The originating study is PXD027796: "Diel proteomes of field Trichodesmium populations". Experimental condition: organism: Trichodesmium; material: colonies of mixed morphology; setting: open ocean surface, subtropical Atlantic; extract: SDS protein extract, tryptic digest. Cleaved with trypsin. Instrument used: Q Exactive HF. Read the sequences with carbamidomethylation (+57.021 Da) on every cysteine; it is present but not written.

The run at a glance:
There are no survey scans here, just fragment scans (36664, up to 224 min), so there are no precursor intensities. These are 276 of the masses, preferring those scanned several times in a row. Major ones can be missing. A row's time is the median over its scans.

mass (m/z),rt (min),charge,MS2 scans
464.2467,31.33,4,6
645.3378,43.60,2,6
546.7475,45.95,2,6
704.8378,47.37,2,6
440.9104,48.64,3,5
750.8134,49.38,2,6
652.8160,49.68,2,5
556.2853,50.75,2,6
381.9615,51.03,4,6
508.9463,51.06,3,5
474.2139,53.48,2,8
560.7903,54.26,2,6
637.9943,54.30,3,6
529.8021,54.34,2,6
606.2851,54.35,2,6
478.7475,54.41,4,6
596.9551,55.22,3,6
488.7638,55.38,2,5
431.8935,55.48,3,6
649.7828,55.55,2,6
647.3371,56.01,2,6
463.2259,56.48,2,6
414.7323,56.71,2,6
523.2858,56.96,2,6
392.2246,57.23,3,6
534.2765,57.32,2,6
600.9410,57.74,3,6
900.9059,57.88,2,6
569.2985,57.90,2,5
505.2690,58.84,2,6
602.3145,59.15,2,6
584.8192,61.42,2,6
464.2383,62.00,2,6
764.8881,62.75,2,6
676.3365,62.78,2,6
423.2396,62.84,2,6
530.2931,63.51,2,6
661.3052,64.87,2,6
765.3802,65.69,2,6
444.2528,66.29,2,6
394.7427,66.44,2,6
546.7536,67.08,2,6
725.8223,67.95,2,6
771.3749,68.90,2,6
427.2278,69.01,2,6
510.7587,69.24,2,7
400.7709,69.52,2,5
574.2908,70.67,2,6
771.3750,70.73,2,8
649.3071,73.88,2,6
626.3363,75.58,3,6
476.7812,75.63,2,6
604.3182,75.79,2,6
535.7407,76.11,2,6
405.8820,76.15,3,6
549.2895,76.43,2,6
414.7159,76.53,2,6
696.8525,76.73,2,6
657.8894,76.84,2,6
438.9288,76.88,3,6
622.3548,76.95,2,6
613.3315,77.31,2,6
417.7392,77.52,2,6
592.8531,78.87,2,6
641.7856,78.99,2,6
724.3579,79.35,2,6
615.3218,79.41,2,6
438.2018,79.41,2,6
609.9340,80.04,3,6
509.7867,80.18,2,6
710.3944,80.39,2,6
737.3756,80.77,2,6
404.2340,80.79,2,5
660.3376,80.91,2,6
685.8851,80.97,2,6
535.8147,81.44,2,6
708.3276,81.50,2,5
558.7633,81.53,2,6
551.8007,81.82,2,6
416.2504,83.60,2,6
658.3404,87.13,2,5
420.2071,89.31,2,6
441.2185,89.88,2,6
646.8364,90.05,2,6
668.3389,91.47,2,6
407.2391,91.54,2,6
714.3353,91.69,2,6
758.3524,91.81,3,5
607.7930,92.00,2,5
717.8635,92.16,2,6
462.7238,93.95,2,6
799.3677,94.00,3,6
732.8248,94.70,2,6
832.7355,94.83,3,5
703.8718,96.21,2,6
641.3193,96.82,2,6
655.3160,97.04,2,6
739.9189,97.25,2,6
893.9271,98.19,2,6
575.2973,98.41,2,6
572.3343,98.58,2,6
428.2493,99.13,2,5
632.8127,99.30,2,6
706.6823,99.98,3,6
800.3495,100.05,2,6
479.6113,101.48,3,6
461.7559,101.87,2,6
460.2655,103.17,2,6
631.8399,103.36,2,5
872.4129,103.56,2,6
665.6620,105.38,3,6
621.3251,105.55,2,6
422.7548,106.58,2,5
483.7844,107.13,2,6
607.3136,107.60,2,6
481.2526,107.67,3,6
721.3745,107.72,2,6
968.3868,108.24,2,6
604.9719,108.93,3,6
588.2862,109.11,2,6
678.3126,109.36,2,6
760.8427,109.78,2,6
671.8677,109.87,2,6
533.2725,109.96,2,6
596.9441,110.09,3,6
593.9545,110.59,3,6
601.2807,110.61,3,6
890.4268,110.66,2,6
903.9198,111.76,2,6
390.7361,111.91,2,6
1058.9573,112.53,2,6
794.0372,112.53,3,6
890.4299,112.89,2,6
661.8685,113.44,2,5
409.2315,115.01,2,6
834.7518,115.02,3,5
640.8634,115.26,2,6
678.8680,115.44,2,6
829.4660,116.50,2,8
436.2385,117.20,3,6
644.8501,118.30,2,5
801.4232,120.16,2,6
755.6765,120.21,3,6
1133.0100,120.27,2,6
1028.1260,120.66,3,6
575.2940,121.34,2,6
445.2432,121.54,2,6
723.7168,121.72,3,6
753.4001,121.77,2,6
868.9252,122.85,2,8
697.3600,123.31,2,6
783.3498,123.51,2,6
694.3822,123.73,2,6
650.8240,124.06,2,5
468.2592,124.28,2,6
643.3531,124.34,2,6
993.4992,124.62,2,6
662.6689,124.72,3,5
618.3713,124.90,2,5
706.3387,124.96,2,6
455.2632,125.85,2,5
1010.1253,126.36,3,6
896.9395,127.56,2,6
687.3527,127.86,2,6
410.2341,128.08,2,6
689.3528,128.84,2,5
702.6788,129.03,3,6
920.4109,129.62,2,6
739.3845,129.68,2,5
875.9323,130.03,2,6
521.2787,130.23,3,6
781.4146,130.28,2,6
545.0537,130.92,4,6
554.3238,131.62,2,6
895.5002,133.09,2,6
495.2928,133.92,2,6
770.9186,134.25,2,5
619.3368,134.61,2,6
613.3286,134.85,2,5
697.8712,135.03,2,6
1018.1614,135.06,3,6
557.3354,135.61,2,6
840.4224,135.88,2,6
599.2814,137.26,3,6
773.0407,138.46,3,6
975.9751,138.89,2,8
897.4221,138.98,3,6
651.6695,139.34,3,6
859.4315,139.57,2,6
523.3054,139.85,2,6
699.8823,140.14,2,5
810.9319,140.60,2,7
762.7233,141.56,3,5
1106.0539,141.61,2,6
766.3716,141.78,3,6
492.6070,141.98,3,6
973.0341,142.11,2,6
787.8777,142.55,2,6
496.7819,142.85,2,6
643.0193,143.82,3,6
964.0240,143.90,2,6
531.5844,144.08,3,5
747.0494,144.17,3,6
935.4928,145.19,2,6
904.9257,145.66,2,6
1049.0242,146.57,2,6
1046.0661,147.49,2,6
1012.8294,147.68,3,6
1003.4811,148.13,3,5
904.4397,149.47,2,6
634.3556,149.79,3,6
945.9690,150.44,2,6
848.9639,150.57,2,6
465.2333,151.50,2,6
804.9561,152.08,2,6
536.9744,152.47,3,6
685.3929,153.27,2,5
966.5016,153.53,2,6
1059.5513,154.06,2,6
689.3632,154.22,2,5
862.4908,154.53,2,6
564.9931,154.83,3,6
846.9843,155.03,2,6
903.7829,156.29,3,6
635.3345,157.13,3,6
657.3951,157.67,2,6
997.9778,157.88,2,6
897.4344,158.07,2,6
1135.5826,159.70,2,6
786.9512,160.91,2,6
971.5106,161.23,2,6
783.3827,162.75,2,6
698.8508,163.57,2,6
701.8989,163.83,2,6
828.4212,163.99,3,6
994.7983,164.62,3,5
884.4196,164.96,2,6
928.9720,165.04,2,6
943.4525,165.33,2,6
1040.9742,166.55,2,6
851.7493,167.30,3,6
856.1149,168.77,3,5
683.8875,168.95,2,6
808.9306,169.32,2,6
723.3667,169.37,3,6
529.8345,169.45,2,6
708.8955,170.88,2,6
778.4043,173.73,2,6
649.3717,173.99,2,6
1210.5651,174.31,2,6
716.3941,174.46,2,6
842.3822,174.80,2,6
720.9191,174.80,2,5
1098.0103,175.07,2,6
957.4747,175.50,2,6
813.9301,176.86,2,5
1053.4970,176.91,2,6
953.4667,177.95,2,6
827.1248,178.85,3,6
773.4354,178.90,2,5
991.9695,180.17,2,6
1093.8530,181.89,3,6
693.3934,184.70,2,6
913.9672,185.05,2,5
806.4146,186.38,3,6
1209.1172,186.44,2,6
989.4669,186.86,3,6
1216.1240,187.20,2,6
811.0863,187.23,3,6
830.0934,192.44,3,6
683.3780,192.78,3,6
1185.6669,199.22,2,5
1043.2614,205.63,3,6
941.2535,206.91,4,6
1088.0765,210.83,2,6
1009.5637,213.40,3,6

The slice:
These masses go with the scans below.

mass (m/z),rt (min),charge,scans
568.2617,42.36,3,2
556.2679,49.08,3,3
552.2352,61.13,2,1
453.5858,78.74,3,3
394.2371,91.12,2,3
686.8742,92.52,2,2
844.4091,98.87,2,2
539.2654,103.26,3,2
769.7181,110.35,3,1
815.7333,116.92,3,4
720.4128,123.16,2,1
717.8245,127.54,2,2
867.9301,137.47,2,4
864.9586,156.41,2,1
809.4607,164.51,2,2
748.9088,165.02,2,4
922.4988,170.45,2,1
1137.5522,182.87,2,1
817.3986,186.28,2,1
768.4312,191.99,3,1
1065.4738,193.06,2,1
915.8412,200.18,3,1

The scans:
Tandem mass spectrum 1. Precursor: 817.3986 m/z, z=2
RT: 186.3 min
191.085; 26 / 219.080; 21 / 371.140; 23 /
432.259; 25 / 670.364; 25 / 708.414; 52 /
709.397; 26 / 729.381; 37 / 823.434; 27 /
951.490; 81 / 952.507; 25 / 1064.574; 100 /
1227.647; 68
Best match: SMSTYIQDYLGLSR
Conf.: confident
Also possible: none
Peak annotations: 191.085 -> a2+, 219.080 -> b2+, 432.259 -> y4+, 708.414 -> y6+, 823.434 -> y7+, 951.490 -> y8+, 1064.574 -> y9+, 1227.647 -> y10+

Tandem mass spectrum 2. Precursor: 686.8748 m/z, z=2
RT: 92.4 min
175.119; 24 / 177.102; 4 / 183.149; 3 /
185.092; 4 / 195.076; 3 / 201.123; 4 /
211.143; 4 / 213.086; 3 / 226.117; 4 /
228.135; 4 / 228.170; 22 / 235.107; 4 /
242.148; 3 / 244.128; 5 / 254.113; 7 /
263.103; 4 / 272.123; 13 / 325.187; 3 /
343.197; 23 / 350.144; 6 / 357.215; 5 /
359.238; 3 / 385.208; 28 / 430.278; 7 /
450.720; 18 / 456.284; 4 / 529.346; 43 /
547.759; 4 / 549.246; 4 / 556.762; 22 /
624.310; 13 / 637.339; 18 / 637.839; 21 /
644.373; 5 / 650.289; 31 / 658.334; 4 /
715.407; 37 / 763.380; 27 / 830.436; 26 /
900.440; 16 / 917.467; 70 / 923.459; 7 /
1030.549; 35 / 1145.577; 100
Best match: VKDLSDADVAAIR
Conf.: leaning
Also possible: VKDLSDADVAALR (doubtful)
I/L variants: identical fragment masses.
Peak annotations under the best match: 175.119 -> y1+, 201.123 -> internal LS, 211.143 -> b2-NH3+, 228.170 -> b2+, 242.148 -> internal VAA, 244.128 -> internal KD, 325.187 -> b3-H2O+, 343.197 -> b3+, 357.215 -> internal KDL, 359.238 -> y3+, 430.278 -> y4+, 450.720 -> y9-NH3++, 456.284 -> b4+, 529.346 -> y5+, 637.339 -> y12++, 637.839 -> y12++ isotope, 644.373 -> y6+, 658.334 -> b6+, 715.407 -> y7+, 830.436 -> y8+, 900.440 -> y9-NH3+, 917.467 -> y9+, 1030.549 -> y10+, 1145.577 -> y11+

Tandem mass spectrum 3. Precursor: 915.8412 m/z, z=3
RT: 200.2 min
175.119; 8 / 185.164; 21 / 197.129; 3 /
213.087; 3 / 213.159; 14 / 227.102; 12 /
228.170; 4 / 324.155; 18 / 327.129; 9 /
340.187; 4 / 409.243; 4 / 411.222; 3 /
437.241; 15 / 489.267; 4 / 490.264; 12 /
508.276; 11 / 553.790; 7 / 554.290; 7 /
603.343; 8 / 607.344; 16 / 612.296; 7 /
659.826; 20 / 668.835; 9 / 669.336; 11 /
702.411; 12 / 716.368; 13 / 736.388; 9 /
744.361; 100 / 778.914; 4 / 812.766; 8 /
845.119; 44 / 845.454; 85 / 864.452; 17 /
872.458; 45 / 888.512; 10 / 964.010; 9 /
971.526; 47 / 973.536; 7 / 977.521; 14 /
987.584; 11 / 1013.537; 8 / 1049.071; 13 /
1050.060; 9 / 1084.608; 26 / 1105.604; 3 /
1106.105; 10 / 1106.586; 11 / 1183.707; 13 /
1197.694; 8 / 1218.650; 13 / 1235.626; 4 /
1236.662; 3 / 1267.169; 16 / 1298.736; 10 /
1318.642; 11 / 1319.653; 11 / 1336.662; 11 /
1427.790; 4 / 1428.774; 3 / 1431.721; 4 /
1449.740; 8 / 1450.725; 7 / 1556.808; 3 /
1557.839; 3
Best match: VLPPEIAVKEQENTIIVKPQEQSR
Conf.: confident
Also possible: none
Peak annotations: 175.119 -> y1+, 185.164 -> a2+, 213.159 -> b2+, 227.102 -> internal PE, 228.170 -> internal VK, 324.155 -> y5++, 340.187 -> internal PEI, 411.222 -> internal PEIA, 508.276 -> internal PPEIA, 607.344 -> internal PPEIAV, 702.411 -> b7-H2O+, 744.361 -> y6+, 812.766 -> y21+++, 845.119 -> y22+++, 845.454 -> y22+++ isotope, 872.458 -> y7+, 964.010 -> y16++, 971.526 -> y8+, 1013.537 -> y17++, 1049.071 -> y18++, 1084.608 -> y9+, 1105.604 -> y19++, 1197.694 -> y10+, 1218.650 -> y21++, 1267.169 -> y22++, 1298.736 -> y11+

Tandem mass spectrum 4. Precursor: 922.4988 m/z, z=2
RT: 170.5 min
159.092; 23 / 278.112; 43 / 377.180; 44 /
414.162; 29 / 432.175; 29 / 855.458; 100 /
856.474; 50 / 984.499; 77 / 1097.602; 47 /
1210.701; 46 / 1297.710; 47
Best match: VYNVASLIEPNGIEVAR
Conf.: fairly confident
Also possible: none
Peak annotations: 278.112 -> internal YN, 377.180 -> b3+, 855.458 -> y8+, 984.499 -> y9+, 1097.602 -> y10+, 1210.701 -> y11+, 1297.710 -> y12+

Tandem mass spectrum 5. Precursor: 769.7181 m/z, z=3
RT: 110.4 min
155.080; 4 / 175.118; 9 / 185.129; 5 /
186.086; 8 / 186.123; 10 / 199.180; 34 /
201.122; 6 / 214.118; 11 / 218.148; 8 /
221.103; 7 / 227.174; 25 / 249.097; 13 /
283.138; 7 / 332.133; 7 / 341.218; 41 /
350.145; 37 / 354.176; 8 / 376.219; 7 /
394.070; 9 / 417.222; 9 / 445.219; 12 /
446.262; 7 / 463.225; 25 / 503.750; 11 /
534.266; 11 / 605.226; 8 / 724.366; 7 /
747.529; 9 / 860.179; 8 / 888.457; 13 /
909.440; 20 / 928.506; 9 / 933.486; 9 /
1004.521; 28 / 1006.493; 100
Best match: IINIASVTGQMGN[+0.9840]PGQANYSAAK with an M+1 precursor
Conf.: tentative
Also possible: IINIASVTGQ[+0.9840]MGNPGQANYSAAK with an M+1 precursor (doubtful)
Peak annotations under the best match: 155.080 -> internal PG, 185.129 -> internal IA, 186.086 -> internal GQ, 199.180 -> a2+, 201.122 -> y2-NH3+, 218.148 -> y2+, 227.174 -> b2+, 283.138 -> internal PGQ, 341.218 -> b3+, 354.176 -> internal PGQA, 376.219 -> y4+, 503.750 -> y10++, 724.366 -> y7+, 909.440 -> y9+, 1006.493 -> y10+

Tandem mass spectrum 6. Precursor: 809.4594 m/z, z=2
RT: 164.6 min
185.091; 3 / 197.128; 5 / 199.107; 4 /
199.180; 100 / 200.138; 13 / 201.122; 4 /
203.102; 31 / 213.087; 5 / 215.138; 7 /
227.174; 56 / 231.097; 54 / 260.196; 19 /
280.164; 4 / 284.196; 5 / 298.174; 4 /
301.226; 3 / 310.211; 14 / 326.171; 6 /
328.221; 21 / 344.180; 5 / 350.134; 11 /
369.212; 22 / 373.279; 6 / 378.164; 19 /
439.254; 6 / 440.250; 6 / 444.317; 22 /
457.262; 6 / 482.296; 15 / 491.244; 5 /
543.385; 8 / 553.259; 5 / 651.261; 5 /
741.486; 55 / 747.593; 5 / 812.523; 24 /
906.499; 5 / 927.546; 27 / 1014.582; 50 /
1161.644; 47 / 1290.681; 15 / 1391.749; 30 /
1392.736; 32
Best match: IITEFSDAPTVAILK
Conf.: confident
Also possible: none
Peak annotations: 197.128 -> internal IT-H2O, 199.107 -> internal PT, 199.180 -> a2+, 201.122 -> internal TV, 203.102 -> internal TE-CO, 213.087 -> internal TE-H2O, 215.138 -> internal IT, 227.174 -> b2+, 231.097 -> internal TE, 260.196 -> y2+, 280.164 -> internal PTV-H2O, 284.196 -> internal VAI, 298.174 -> internal PTV, 310.211 -> b3-H2O+, 326.171 -> internal ITE-H2O, 328.221 -> b3+, 344.180 -> internal ITE, 350.134 -> internal FSD, 369.212 -> internal APTV, 373.279 -> y3+, 378.164 -> internal TEF, 439.254 -> b4-H2O+, 444.317 -> y4+, 457.262 -> b4+, 482.296 -> internal PTVAI, 543.385 -> y5+, 741.486 -> y7+, 812.523 -> y8+, 927.546 -> y9+, 1014.582 -> y10+, 1161.644 -> y11+, 1290.681 -> y12+, 1391.749 -> y13+

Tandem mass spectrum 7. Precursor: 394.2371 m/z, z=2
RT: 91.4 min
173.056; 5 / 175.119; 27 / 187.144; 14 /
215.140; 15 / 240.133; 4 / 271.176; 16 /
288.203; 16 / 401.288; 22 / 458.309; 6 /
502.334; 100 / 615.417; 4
Best match: DGLTIIR
Conf.: leaning
Also possible: DGITLIR (doubtful)
I/L variants: identical fragment masses.
Peak annotations under the best match: 173.056 -> b2+, 175.119 -> y1+, 187.144 -> internal LT-CO, 215.140 -> internal LT, 271.176 -> y2-NH3+, 288.203 -> y2+, 401.288 -> y3+, 502.334 -> y4+, 615.417 -> y5+

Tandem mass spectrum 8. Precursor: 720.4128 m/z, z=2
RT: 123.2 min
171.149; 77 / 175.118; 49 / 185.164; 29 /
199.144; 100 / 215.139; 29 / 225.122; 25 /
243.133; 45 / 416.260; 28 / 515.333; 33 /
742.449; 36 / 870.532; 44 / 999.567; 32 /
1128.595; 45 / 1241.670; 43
Best match: VVLEEQNLVLQR
Conf.: confident
Also possible: none
Peak annotations: 171.149 -> a2+, 175.118 -> y1+, 199.144 -> b2+, 215.139 -> internal LE-CO, 225.122 -> internal LE-H2O, 243.133 -> internal LE, 416.260 -> y3+, 515.333 -> y4+, 742.449 -> y6+, 870.532 -> y7+, 999.567 -> y8+, 1128.595 -> y9+, 1241.670 -> y10+

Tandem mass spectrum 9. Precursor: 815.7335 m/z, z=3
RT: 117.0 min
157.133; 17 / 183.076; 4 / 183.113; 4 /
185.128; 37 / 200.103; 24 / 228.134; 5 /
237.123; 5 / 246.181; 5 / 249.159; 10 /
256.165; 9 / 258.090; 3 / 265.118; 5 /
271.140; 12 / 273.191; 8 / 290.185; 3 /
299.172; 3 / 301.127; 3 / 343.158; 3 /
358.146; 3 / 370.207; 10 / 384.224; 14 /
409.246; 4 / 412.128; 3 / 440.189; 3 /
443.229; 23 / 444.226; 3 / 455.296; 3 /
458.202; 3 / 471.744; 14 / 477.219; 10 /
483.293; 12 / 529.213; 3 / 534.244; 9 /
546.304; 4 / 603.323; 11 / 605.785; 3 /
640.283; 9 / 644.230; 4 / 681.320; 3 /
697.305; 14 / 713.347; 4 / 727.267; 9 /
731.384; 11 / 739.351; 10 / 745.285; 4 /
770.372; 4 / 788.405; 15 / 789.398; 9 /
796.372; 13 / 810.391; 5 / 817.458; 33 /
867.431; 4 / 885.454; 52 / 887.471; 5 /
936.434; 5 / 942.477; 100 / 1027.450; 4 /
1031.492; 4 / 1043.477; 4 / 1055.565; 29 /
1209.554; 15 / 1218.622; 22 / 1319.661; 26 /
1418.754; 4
Best match: IAAQVDDGPCVTYIGPGGAGHYVK
Conf.: confident
Also possible: none
Peak annotations: 157.133 -> a2+, 185.128 -> b2+, 200.103 -> internal AQ, 228.134 -> internal QV, 237.123 -> internal TY-CO, 246.181 -> y2+, 256.165 -> b3+, 258.090 -> internal PC, 265.118 -> internal TY, 271.140 -> internal AAQ, 299.172 -> internal AQV, 301.127 -> internal HY, 370.207 -> internal AAQV, 384.224 -> b4+, 409.246 -> y3+, 443.229 -> y9++, 455.296 -> a5+, 471.744 -> y10++, 477.219 -> internal PGGAGH, 483.293 -> b5+, 546.304 -> y4+, 603.323 -> y5+, 713.347 -> b7+, 731.384 -> y7+, 770.372 -> b8+, 788.405 -> y8+, 867.431 -> b9+, 885.454 -> y9+, 942.477 -> y10+, 1027.450 -> b10+, 1031.492 -> y20++, 1055.565 -> y11+, 1209.554 -> b12-H2O+, 1218.622 -> y12+, 1319.661 -> y13+, 1418.754 -> y14+

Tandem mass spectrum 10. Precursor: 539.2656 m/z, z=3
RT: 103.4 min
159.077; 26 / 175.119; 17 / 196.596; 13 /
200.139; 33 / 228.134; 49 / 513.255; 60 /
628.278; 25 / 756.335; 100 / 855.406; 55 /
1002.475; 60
Best match: TGVNLEFVQDNHSR
Conf.: confident
Also possible: none
Peak annotations: 159.077 -> b2+, 175.119 -> y1+, 200.139 -> internal NL-CO, 228.134 -> internal NL, 513.255 -> y4+, 628.278 -> y5+, 756.335 -> y6+, 855.406 -> y7+, 1002.475 -> y8+

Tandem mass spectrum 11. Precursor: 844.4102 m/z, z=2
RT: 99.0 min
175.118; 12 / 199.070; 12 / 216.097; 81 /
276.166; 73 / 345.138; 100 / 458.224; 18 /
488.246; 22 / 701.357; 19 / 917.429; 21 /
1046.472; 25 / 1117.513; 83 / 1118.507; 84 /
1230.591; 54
Best match: SQEILAETDVNPDTR
Conf.: confident
Also possible: none
Peak annotations: 175.118 -> y1+, 199.070 -> b2-NH3+, 216.097 -> b2+, 276.166 -> y2+, 345.138 -> b3+, 458.224 -> b4+, 488.246 -> y4+, 701.357 -> y6+, 917.429 -> y8+, 1046.472 -> y9+, 1117.513 -> y10+, 1118.507 -> y10+ isotope, 1230.591 -> y11+

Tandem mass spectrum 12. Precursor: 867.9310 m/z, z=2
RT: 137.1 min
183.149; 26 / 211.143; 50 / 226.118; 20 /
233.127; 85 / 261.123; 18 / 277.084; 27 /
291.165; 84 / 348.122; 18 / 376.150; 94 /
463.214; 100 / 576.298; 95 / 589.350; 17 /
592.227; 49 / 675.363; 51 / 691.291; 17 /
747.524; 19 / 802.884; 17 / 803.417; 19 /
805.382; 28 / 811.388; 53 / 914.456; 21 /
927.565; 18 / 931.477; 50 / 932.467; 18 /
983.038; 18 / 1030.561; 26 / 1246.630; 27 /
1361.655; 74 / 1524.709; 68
Best match: IPYDTDVQQVLGDGSK
Conf.: confident
Also possible: none
Peak annotations: 183.149 -> a2+, 211.143 -> b2+, 233.127 -> internal PY-CO, 261.123 -> internal PY, 291.165 -> y3+, 376.150 -> internal PYD, 463.214 -> y5+, 576.298 -> y6+, 592.227 -> internal PYDTD, 675.363 -> y7+, 691.291 -> internal PYDTDV, 802.884 -> y15-NH3++, 803.417 -> y8+, 811.388 -> y15++, 914.456 -> y9-NH3+, 931.477 -> y9+, 1030.561 -> y10+, 1246.630 -> y12+, 1361.655 -> y13+, 1524.709 -> y14+

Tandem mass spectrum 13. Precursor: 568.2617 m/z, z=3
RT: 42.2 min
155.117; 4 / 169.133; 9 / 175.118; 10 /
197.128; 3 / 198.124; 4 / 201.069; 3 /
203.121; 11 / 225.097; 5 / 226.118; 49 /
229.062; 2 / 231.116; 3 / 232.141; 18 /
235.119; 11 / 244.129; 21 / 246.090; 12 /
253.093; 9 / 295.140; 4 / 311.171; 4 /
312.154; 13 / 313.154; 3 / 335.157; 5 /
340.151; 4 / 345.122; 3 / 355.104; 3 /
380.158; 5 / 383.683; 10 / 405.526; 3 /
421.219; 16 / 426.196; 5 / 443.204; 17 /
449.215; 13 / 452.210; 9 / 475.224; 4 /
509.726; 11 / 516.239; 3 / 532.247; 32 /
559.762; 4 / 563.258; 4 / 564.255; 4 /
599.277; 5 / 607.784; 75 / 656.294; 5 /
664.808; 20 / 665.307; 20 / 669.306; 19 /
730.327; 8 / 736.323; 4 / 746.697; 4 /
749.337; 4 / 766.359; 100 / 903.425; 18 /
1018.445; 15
Best match: GSVMNPVDHPHGGGEGR
Conf.: confident
Also possible: none
Peak annotations: 169.133 -> internal PV-CO, 175.118 -> y1+, 197.128 -> internal PV, 203.121 -> internal VM-CO, 225.097 -> internal DH-CO, 226.118 -> b3-H2O+, 231.116 -> internal VM, 232.141 -> y2+, 235.119 -> internal HP, 244.129 -> b3+, 246.090 -> internal MN, 253.093 -> internal DH, 311.171 -> internal NPV, 312.154 -> internal PVD, 335.157 -> y7++, 383.683 -> y8++, 426.196 -> internal NPVD, 443.204 -> y9-H2O++, 449.215 -> internal PVDH, 452.210 -> y9++, 475.224 -> y5+, 509.726 -> y10++, 532.247 -> y6+, 599.277 -> y12-NH3++, 607.784 -> y12++, 656.294 -> y13-NH3++, 664.808 -> y13++, 665.307 -> y13++ isotope, 669.306 -> y7+, 730.327 -> y14++, 736.323 -> b15++, 749.337 -> y8-NH3+, 766.359 -> y8+, 903.425 -> y9+, 1018.445 -> y10+

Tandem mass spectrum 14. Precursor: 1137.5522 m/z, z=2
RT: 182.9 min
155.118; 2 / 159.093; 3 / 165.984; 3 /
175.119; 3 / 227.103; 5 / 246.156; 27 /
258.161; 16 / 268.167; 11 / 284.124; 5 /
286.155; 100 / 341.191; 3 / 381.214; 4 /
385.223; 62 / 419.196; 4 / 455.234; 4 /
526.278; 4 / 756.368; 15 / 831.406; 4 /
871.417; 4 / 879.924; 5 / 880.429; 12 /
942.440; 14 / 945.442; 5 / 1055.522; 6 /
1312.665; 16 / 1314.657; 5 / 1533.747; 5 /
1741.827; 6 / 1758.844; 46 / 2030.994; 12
Best match: VWVMPEGYGSLLWTEANHGK
Conf.: confident
Also possible: none
Peak annotations: 159.093 -> immonium W, 227.103 -> internal PE, 258.161 -> a2+, 284.124 -> internal PEG, 286.155 -> b2+, 341.191 -> y3+, 385.223 -> b3+, 455.234 -> y4+, 526.278 -> y5+, 756.368 -> y7+, 831.406 -> y15++, 871.417 -> y16-NH3++, 879.924 -> y16++, 942.440 -> y8+, 945.442 -> y17++, 1055.522 -> y9+, 1312.665 -> y12+, 1314.657 -> b12-H2O+, 1741.827 -> y16-NH3+, 1758.844 -> y16+

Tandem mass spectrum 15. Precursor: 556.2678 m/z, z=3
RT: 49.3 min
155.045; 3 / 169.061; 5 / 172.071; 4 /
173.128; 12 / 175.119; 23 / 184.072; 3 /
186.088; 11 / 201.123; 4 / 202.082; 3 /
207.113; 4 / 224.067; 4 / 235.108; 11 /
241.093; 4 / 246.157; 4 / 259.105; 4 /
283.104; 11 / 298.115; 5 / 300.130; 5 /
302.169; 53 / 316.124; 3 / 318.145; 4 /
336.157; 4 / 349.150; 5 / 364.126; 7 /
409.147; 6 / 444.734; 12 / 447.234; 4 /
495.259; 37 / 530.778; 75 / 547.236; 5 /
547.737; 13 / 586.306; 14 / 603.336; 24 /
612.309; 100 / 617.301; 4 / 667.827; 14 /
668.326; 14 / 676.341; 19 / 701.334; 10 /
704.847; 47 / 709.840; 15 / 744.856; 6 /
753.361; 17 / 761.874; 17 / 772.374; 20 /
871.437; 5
Best match: GSNGQYATVADSANRR
Conf.: confident
Also possible: none
Peak annotations: 172.071 -> internal NG, 173.128 -> internal TV-CO, 175.119 -> y1+, 184.072 -> internal SN-H2O, 186.088 -> internal GQ, 201.123 -> internal TV, 202.082 -> internal SN, 207.113 -> internal YA-CO, 235.108 -> internal YA, 241.093 -> b3-H2O+, 259.105 -> b3+, 298.115 -> b4-H2O+, 300.130 -> internal NGQ, 302.169 -> y5++, 316.124 -> b4+, 318.145 -> internal YAT-H2O, 336.157 -> internal YAT, 349.150 -> internal GQY, 444.734 -> y8++, 495.259 -> y9++, 530.778 -> y10++, 586.306 -> y5-NH3+, 603.336 -> y5+, 612.309 -> y11++, 667.827 -> y12-NH3++, 668.326 -> y12-NH3++ isotope, 676.341 -> y12++, 701.334 -> y6-NH3+, 704.847 -> y13++, 753.361 -> y14-NH3++, 761.874 -> y14++, 772.374 -> y7-NH3+, 871.437 -> y8-NH3+

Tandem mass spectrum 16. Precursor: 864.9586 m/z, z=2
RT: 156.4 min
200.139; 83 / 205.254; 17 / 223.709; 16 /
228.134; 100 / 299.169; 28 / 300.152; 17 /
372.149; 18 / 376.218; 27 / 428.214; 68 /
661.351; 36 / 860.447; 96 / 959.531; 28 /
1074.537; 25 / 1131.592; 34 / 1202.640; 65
Best match: NIAEVATAVAQGDLTQK
Conf.: confident
Also possible: none
Peak annotations: 200.139 -> a2+, 228.134 -> b2+, 299.169 -> b3+, 372.149 -> internal AQGD, 376.218 -> y3+, 428.214 -> b4+, 661.351 -> y6+, 860.447 -> y8+, 1131.592 -> y11+, 1202.640 -> y12+

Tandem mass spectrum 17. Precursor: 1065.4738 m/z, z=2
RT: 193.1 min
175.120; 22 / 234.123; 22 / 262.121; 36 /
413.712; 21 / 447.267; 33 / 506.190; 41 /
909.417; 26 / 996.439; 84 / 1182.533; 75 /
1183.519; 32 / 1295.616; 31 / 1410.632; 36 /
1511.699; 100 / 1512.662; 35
Best match: NFDELTDLWGEM[+15.9949]SDSAKR
Conf.: fairly confident
Also possible: none
Peak annotations: 175.120 -> y1+, 234.123 -> a2+, 262.121 -> b2+, 506.190 -> b4+, 996.439 -> y9+, 1182.533 -> y10+, 1295.616 -> y11+, 1410.632 -> y12+, 1511.699 -> y13+

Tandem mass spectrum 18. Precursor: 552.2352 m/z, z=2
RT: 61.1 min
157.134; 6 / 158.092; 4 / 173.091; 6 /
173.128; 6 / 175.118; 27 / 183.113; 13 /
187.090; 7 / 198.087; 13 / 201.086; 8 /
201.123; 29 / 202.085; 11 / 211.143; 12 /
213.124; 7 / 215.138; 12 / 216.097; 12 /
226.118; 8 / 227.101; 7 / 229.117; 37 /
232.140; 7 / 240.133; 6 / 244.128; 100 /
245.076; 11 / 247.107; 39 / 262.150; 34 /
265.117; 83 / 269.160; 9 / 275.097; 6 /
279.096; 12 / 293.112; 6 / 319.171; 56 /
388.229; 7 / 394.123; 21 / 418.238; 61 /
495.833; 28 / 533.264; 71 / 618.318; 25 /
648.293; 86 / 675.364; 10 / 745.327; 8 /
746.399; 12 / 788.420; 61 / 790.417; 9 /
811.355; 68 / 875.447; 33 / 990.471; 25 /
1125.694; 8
Best match: EYYDDVSGR
Conf.: confident
Also possible: none
Peak annotations: 158.092 -> y1-NH3+, 175.118 -> y1+, 226.118 -> internal VSG-H2O, 232.140 -> y2+, 244.128 -> internal VSG, 265.117 -> a2+, 279.096 -> internal YD, 293.112 -> b2+, 319.171 -> y3+, 394.123 -> internal YDD, 418.238 -> y4+, 533.264 -> y5+, 648.293 -> y6+, 811.355 -> y7+
Likely interfering peptide: LDEAETNALK (2+, m/z 552.28): 229.117 -> b2+, 675.364 -> y6+, 746.399 -> y7+, 875.447 -> y8+, 990.471 -> y9+

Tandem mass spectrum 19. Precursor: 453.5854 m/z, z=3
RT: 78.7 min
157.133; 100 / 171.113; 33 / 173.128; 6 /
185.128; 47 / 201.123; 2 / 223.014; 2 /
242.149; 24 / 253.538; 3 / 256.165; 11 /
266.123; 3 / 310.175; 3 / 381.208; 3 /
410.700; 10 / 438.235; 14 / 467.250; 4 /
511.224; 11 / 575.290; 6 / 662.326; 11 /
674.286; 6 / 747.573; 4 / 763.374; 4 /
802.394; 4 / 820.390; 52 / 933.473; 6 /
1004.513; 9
Best match: ALAVAIGTSHGAYK
Conf.: confident
Also possible: none
Peak annotations: 157.133 -> a2+, 171.113 -> internal AV, 185.128 -> b2+, 242.149 -> internal AVA, 256.165 -> b3+, 266.123 -> internal HGA, 310.175 -> y2+, 381.208 -> y3+, 410.700 -> y8++, 438.235 -> y4+, 467.250 -> y9++, 575.290 -> y5+, 662.326 -> y6+, 763.374 -> y7+, 802.394 -> y8-H2O+, 820.390 -> y8+, 933.473 -> y9+, 1004.513 -> y10+

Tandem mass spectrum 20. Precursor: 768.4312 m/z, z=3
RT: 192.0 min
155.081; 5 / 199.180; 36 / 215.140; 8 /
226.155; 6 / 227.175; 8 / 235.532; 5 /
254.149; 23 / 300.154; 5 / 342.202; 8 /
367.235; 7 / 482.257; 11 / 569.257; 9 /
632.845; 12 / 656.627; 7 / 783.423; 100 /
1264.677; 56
Best match: IIDAEGLTLLPGVIDPQVHFR
Conf.: tentative
Also possible: none
Peak annotations: 155.081 -> internal PG, 199.180 -> a2+, 215.140 -> internal LT, 227.175 -> b2+, 254.149 -> internal PGV, 300.154 -> internal IDA, 342.202 -> b3+, 367.235 -> internal LPGV, 482.257 -> internal PGVID, 632.845 -> y11++, 783.423 -> y6+, 1264.677 -> y11+

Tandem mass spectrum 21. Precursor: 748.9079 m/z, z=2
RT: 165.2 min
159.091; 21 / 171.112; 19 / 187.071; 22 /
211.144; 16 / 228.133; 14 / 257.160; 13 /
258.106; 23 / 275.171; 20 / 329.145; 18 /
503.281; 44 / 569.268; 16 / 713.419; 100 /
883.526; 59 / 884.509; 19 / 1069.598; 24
Best match: VAGEAWGLPIIDQK
Conf.: tentative
Also possible: VAGEAWGLPLIDQK (tentative)
I/L variants: identical fragment masses.
Peak annotations under the best match: 159.091 -> immonium W, 171.112 -> b2+, 187.071 -> internal GE, 211.144 -> internal LP, 228.133 -> b3+, 257.160 -> y2-H2O+, 258.106 -> internal AGE, 275.171 -> y2+, 329.145 -> internal AGEA, 503.281 -> y4+, 713.419 -> y6+, 883.526 -> y8+, 1069.598 -> y9+

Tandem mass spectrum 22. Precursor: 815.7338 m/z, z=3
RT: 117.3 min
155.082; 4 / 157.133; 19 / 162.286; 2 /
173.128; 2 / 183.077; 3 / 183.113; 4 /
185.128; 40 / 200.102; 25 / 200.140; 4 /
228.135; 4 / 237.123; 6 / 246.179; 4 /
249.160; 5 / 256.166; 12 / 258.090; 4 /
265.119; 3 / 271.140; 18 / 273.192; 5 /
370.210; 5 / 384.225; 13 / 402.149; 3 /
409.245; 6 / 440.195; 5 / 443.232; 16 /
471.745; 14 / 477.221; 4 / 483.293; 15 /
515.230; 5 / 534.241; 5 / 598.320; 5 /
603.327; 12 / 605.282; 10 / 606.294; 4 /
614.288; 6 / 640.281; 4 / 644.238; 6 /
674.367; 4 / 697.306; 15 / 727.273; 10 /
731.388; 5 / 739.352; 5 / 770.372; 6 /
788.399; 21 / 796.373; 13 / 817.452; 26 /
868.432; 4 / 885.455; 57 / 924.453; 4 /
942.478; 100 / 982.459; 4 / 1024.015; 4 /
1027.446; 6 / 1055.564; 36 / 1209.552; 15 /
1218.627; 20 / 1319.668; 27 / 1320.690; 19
Same precursor as scan 9 and at about the same time. Recurring here: scan 9's y8+, y9+, y9++, y10+, y10++, y11+, y12+ and y13+.
Best match: IAAQVDDGPCVTYIGPGGAGHYVK
Conf.: confident
Also possible: none
Peak annotations: 155.082 -> internal GP, 157.133 -> a2+, 185.128 -> b2+, 200.102 -> internal AQ, 200.140 -> internal QV-CO, 228.135 -> internal QV, 237.123 -> internal TY-CO, 246.179 -> y2+, 256.166 -> b3+, 258.090 -> internal PC, 265.119 -> internal TY, 271.140 -> internal AAQ, 370.210 -> internal AAQV, 384.225 -> b4+, 409.245 -> y3+, 443.232 -> y9++, 471.745 -> y10++, 477.221 -> internal PGGAGH, 483.293 -> b5+, 598.320 -> b6+, 603.327 -> y5+, 674.367 -> y6+, 731.388 -> y7+, 770.372 -> b8+, 788.399 -> y8+, 868.432 -> y9-NH3+, 885.455 -> y9+, 924.453 -> y18++, 942.478 -> y10+, 1027.446 -> b10+, 1055.564 -> y11+, 1209.552 -> b12-H2O+, 1218.627 -> y12+, 1319.668 -> y13+

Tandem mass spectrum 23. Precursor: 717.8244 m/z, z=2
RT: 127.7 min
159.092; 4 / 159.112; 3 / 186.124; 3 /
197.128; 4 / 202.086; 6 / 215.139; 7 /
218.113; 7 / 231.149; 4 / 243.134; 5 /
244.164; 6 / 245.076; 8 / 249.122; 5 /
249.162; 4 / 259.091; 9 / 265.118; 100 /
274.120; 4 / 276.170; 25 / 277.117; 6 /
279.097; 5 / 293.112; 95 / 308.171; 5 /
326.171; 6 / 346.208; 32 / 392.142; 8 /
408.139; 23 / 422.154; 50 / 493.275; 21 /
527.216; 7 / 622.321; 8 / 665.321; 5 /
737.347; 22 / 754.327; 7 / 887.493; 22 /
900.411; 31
Best match: YEELYDEFKAQ
Conf.: confident
Also possible: none
Peak annotations: 215.139 -> internal EL-CO, 218.113 -> y2+, 243.134 -> internal EL, 245.076 -> internal DE, 249.122 -> internal EF-CO, 259.091 -> internal EE, 265.118 -> a2+, 276.170 -> internal FK, 277.117 -> internal EF, 279.097 -> internal YD, 293.112 -> b2+, 346.208 -> y3+, 392.142 -> internal DEF, 408.139 -> internal YDE, 422.154 -> b3+, 493.275 -> y4+, 622.321 -> y5+, 737.347 -> y6+, 900.411 -> y7+

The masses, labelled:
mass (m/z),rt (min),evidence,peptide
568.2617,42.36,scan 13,GSVMNPVDHPHGGGEGR
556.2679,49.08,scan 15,GSNGQYATVADSANRR
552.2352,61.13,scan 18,EYYDDVSGR
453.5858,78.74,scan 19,ALAVAIGTSHGAYK
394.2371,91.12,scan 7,DGLTIIR (I or L uncertain)
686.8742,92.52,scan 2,VKDLSDADVAAIR (I or L uncertain)
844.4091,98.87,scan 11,SQEILAETDVNPDTR
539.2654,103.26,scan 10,TGVNLEFVQDNHSR
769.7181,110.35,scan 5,IINIASVTGQMGN[+0.9840]PGQANYSAAK with an M+1 precursor (uncertain)
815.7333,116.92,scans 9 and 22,IAAQVDDGPCVTYIGPGGAGHYVK
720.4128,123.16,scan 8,VVLEEQNLVLQR
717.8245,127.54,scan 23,YEELYDEFKAQ
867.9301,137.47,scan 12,IPYDTDVQQVLGDGSK
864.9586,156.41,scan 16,NIAEVATAVAQGDLTQK
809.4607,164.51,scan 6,IITEFSDAPTVAILK
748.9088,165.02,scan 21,VAGEAWGLPIIDQK (I or L uncertain)
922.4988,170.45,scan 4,VYNVASLIEPNGIEVAR
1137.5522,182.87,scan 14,VWVMPEGYGSLLWTEANHGK
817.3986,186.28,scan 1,SMSTYIQDYLGLSR
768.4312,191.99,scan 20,IIDAEGLTLLPGVIDPQVHFR (uncertain)
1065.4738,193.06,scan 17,NFDELTDLWGEM[+15.9949]SDSAKR
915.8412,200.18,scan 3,VLPPEIAVKEQENTIIVKPQEQSR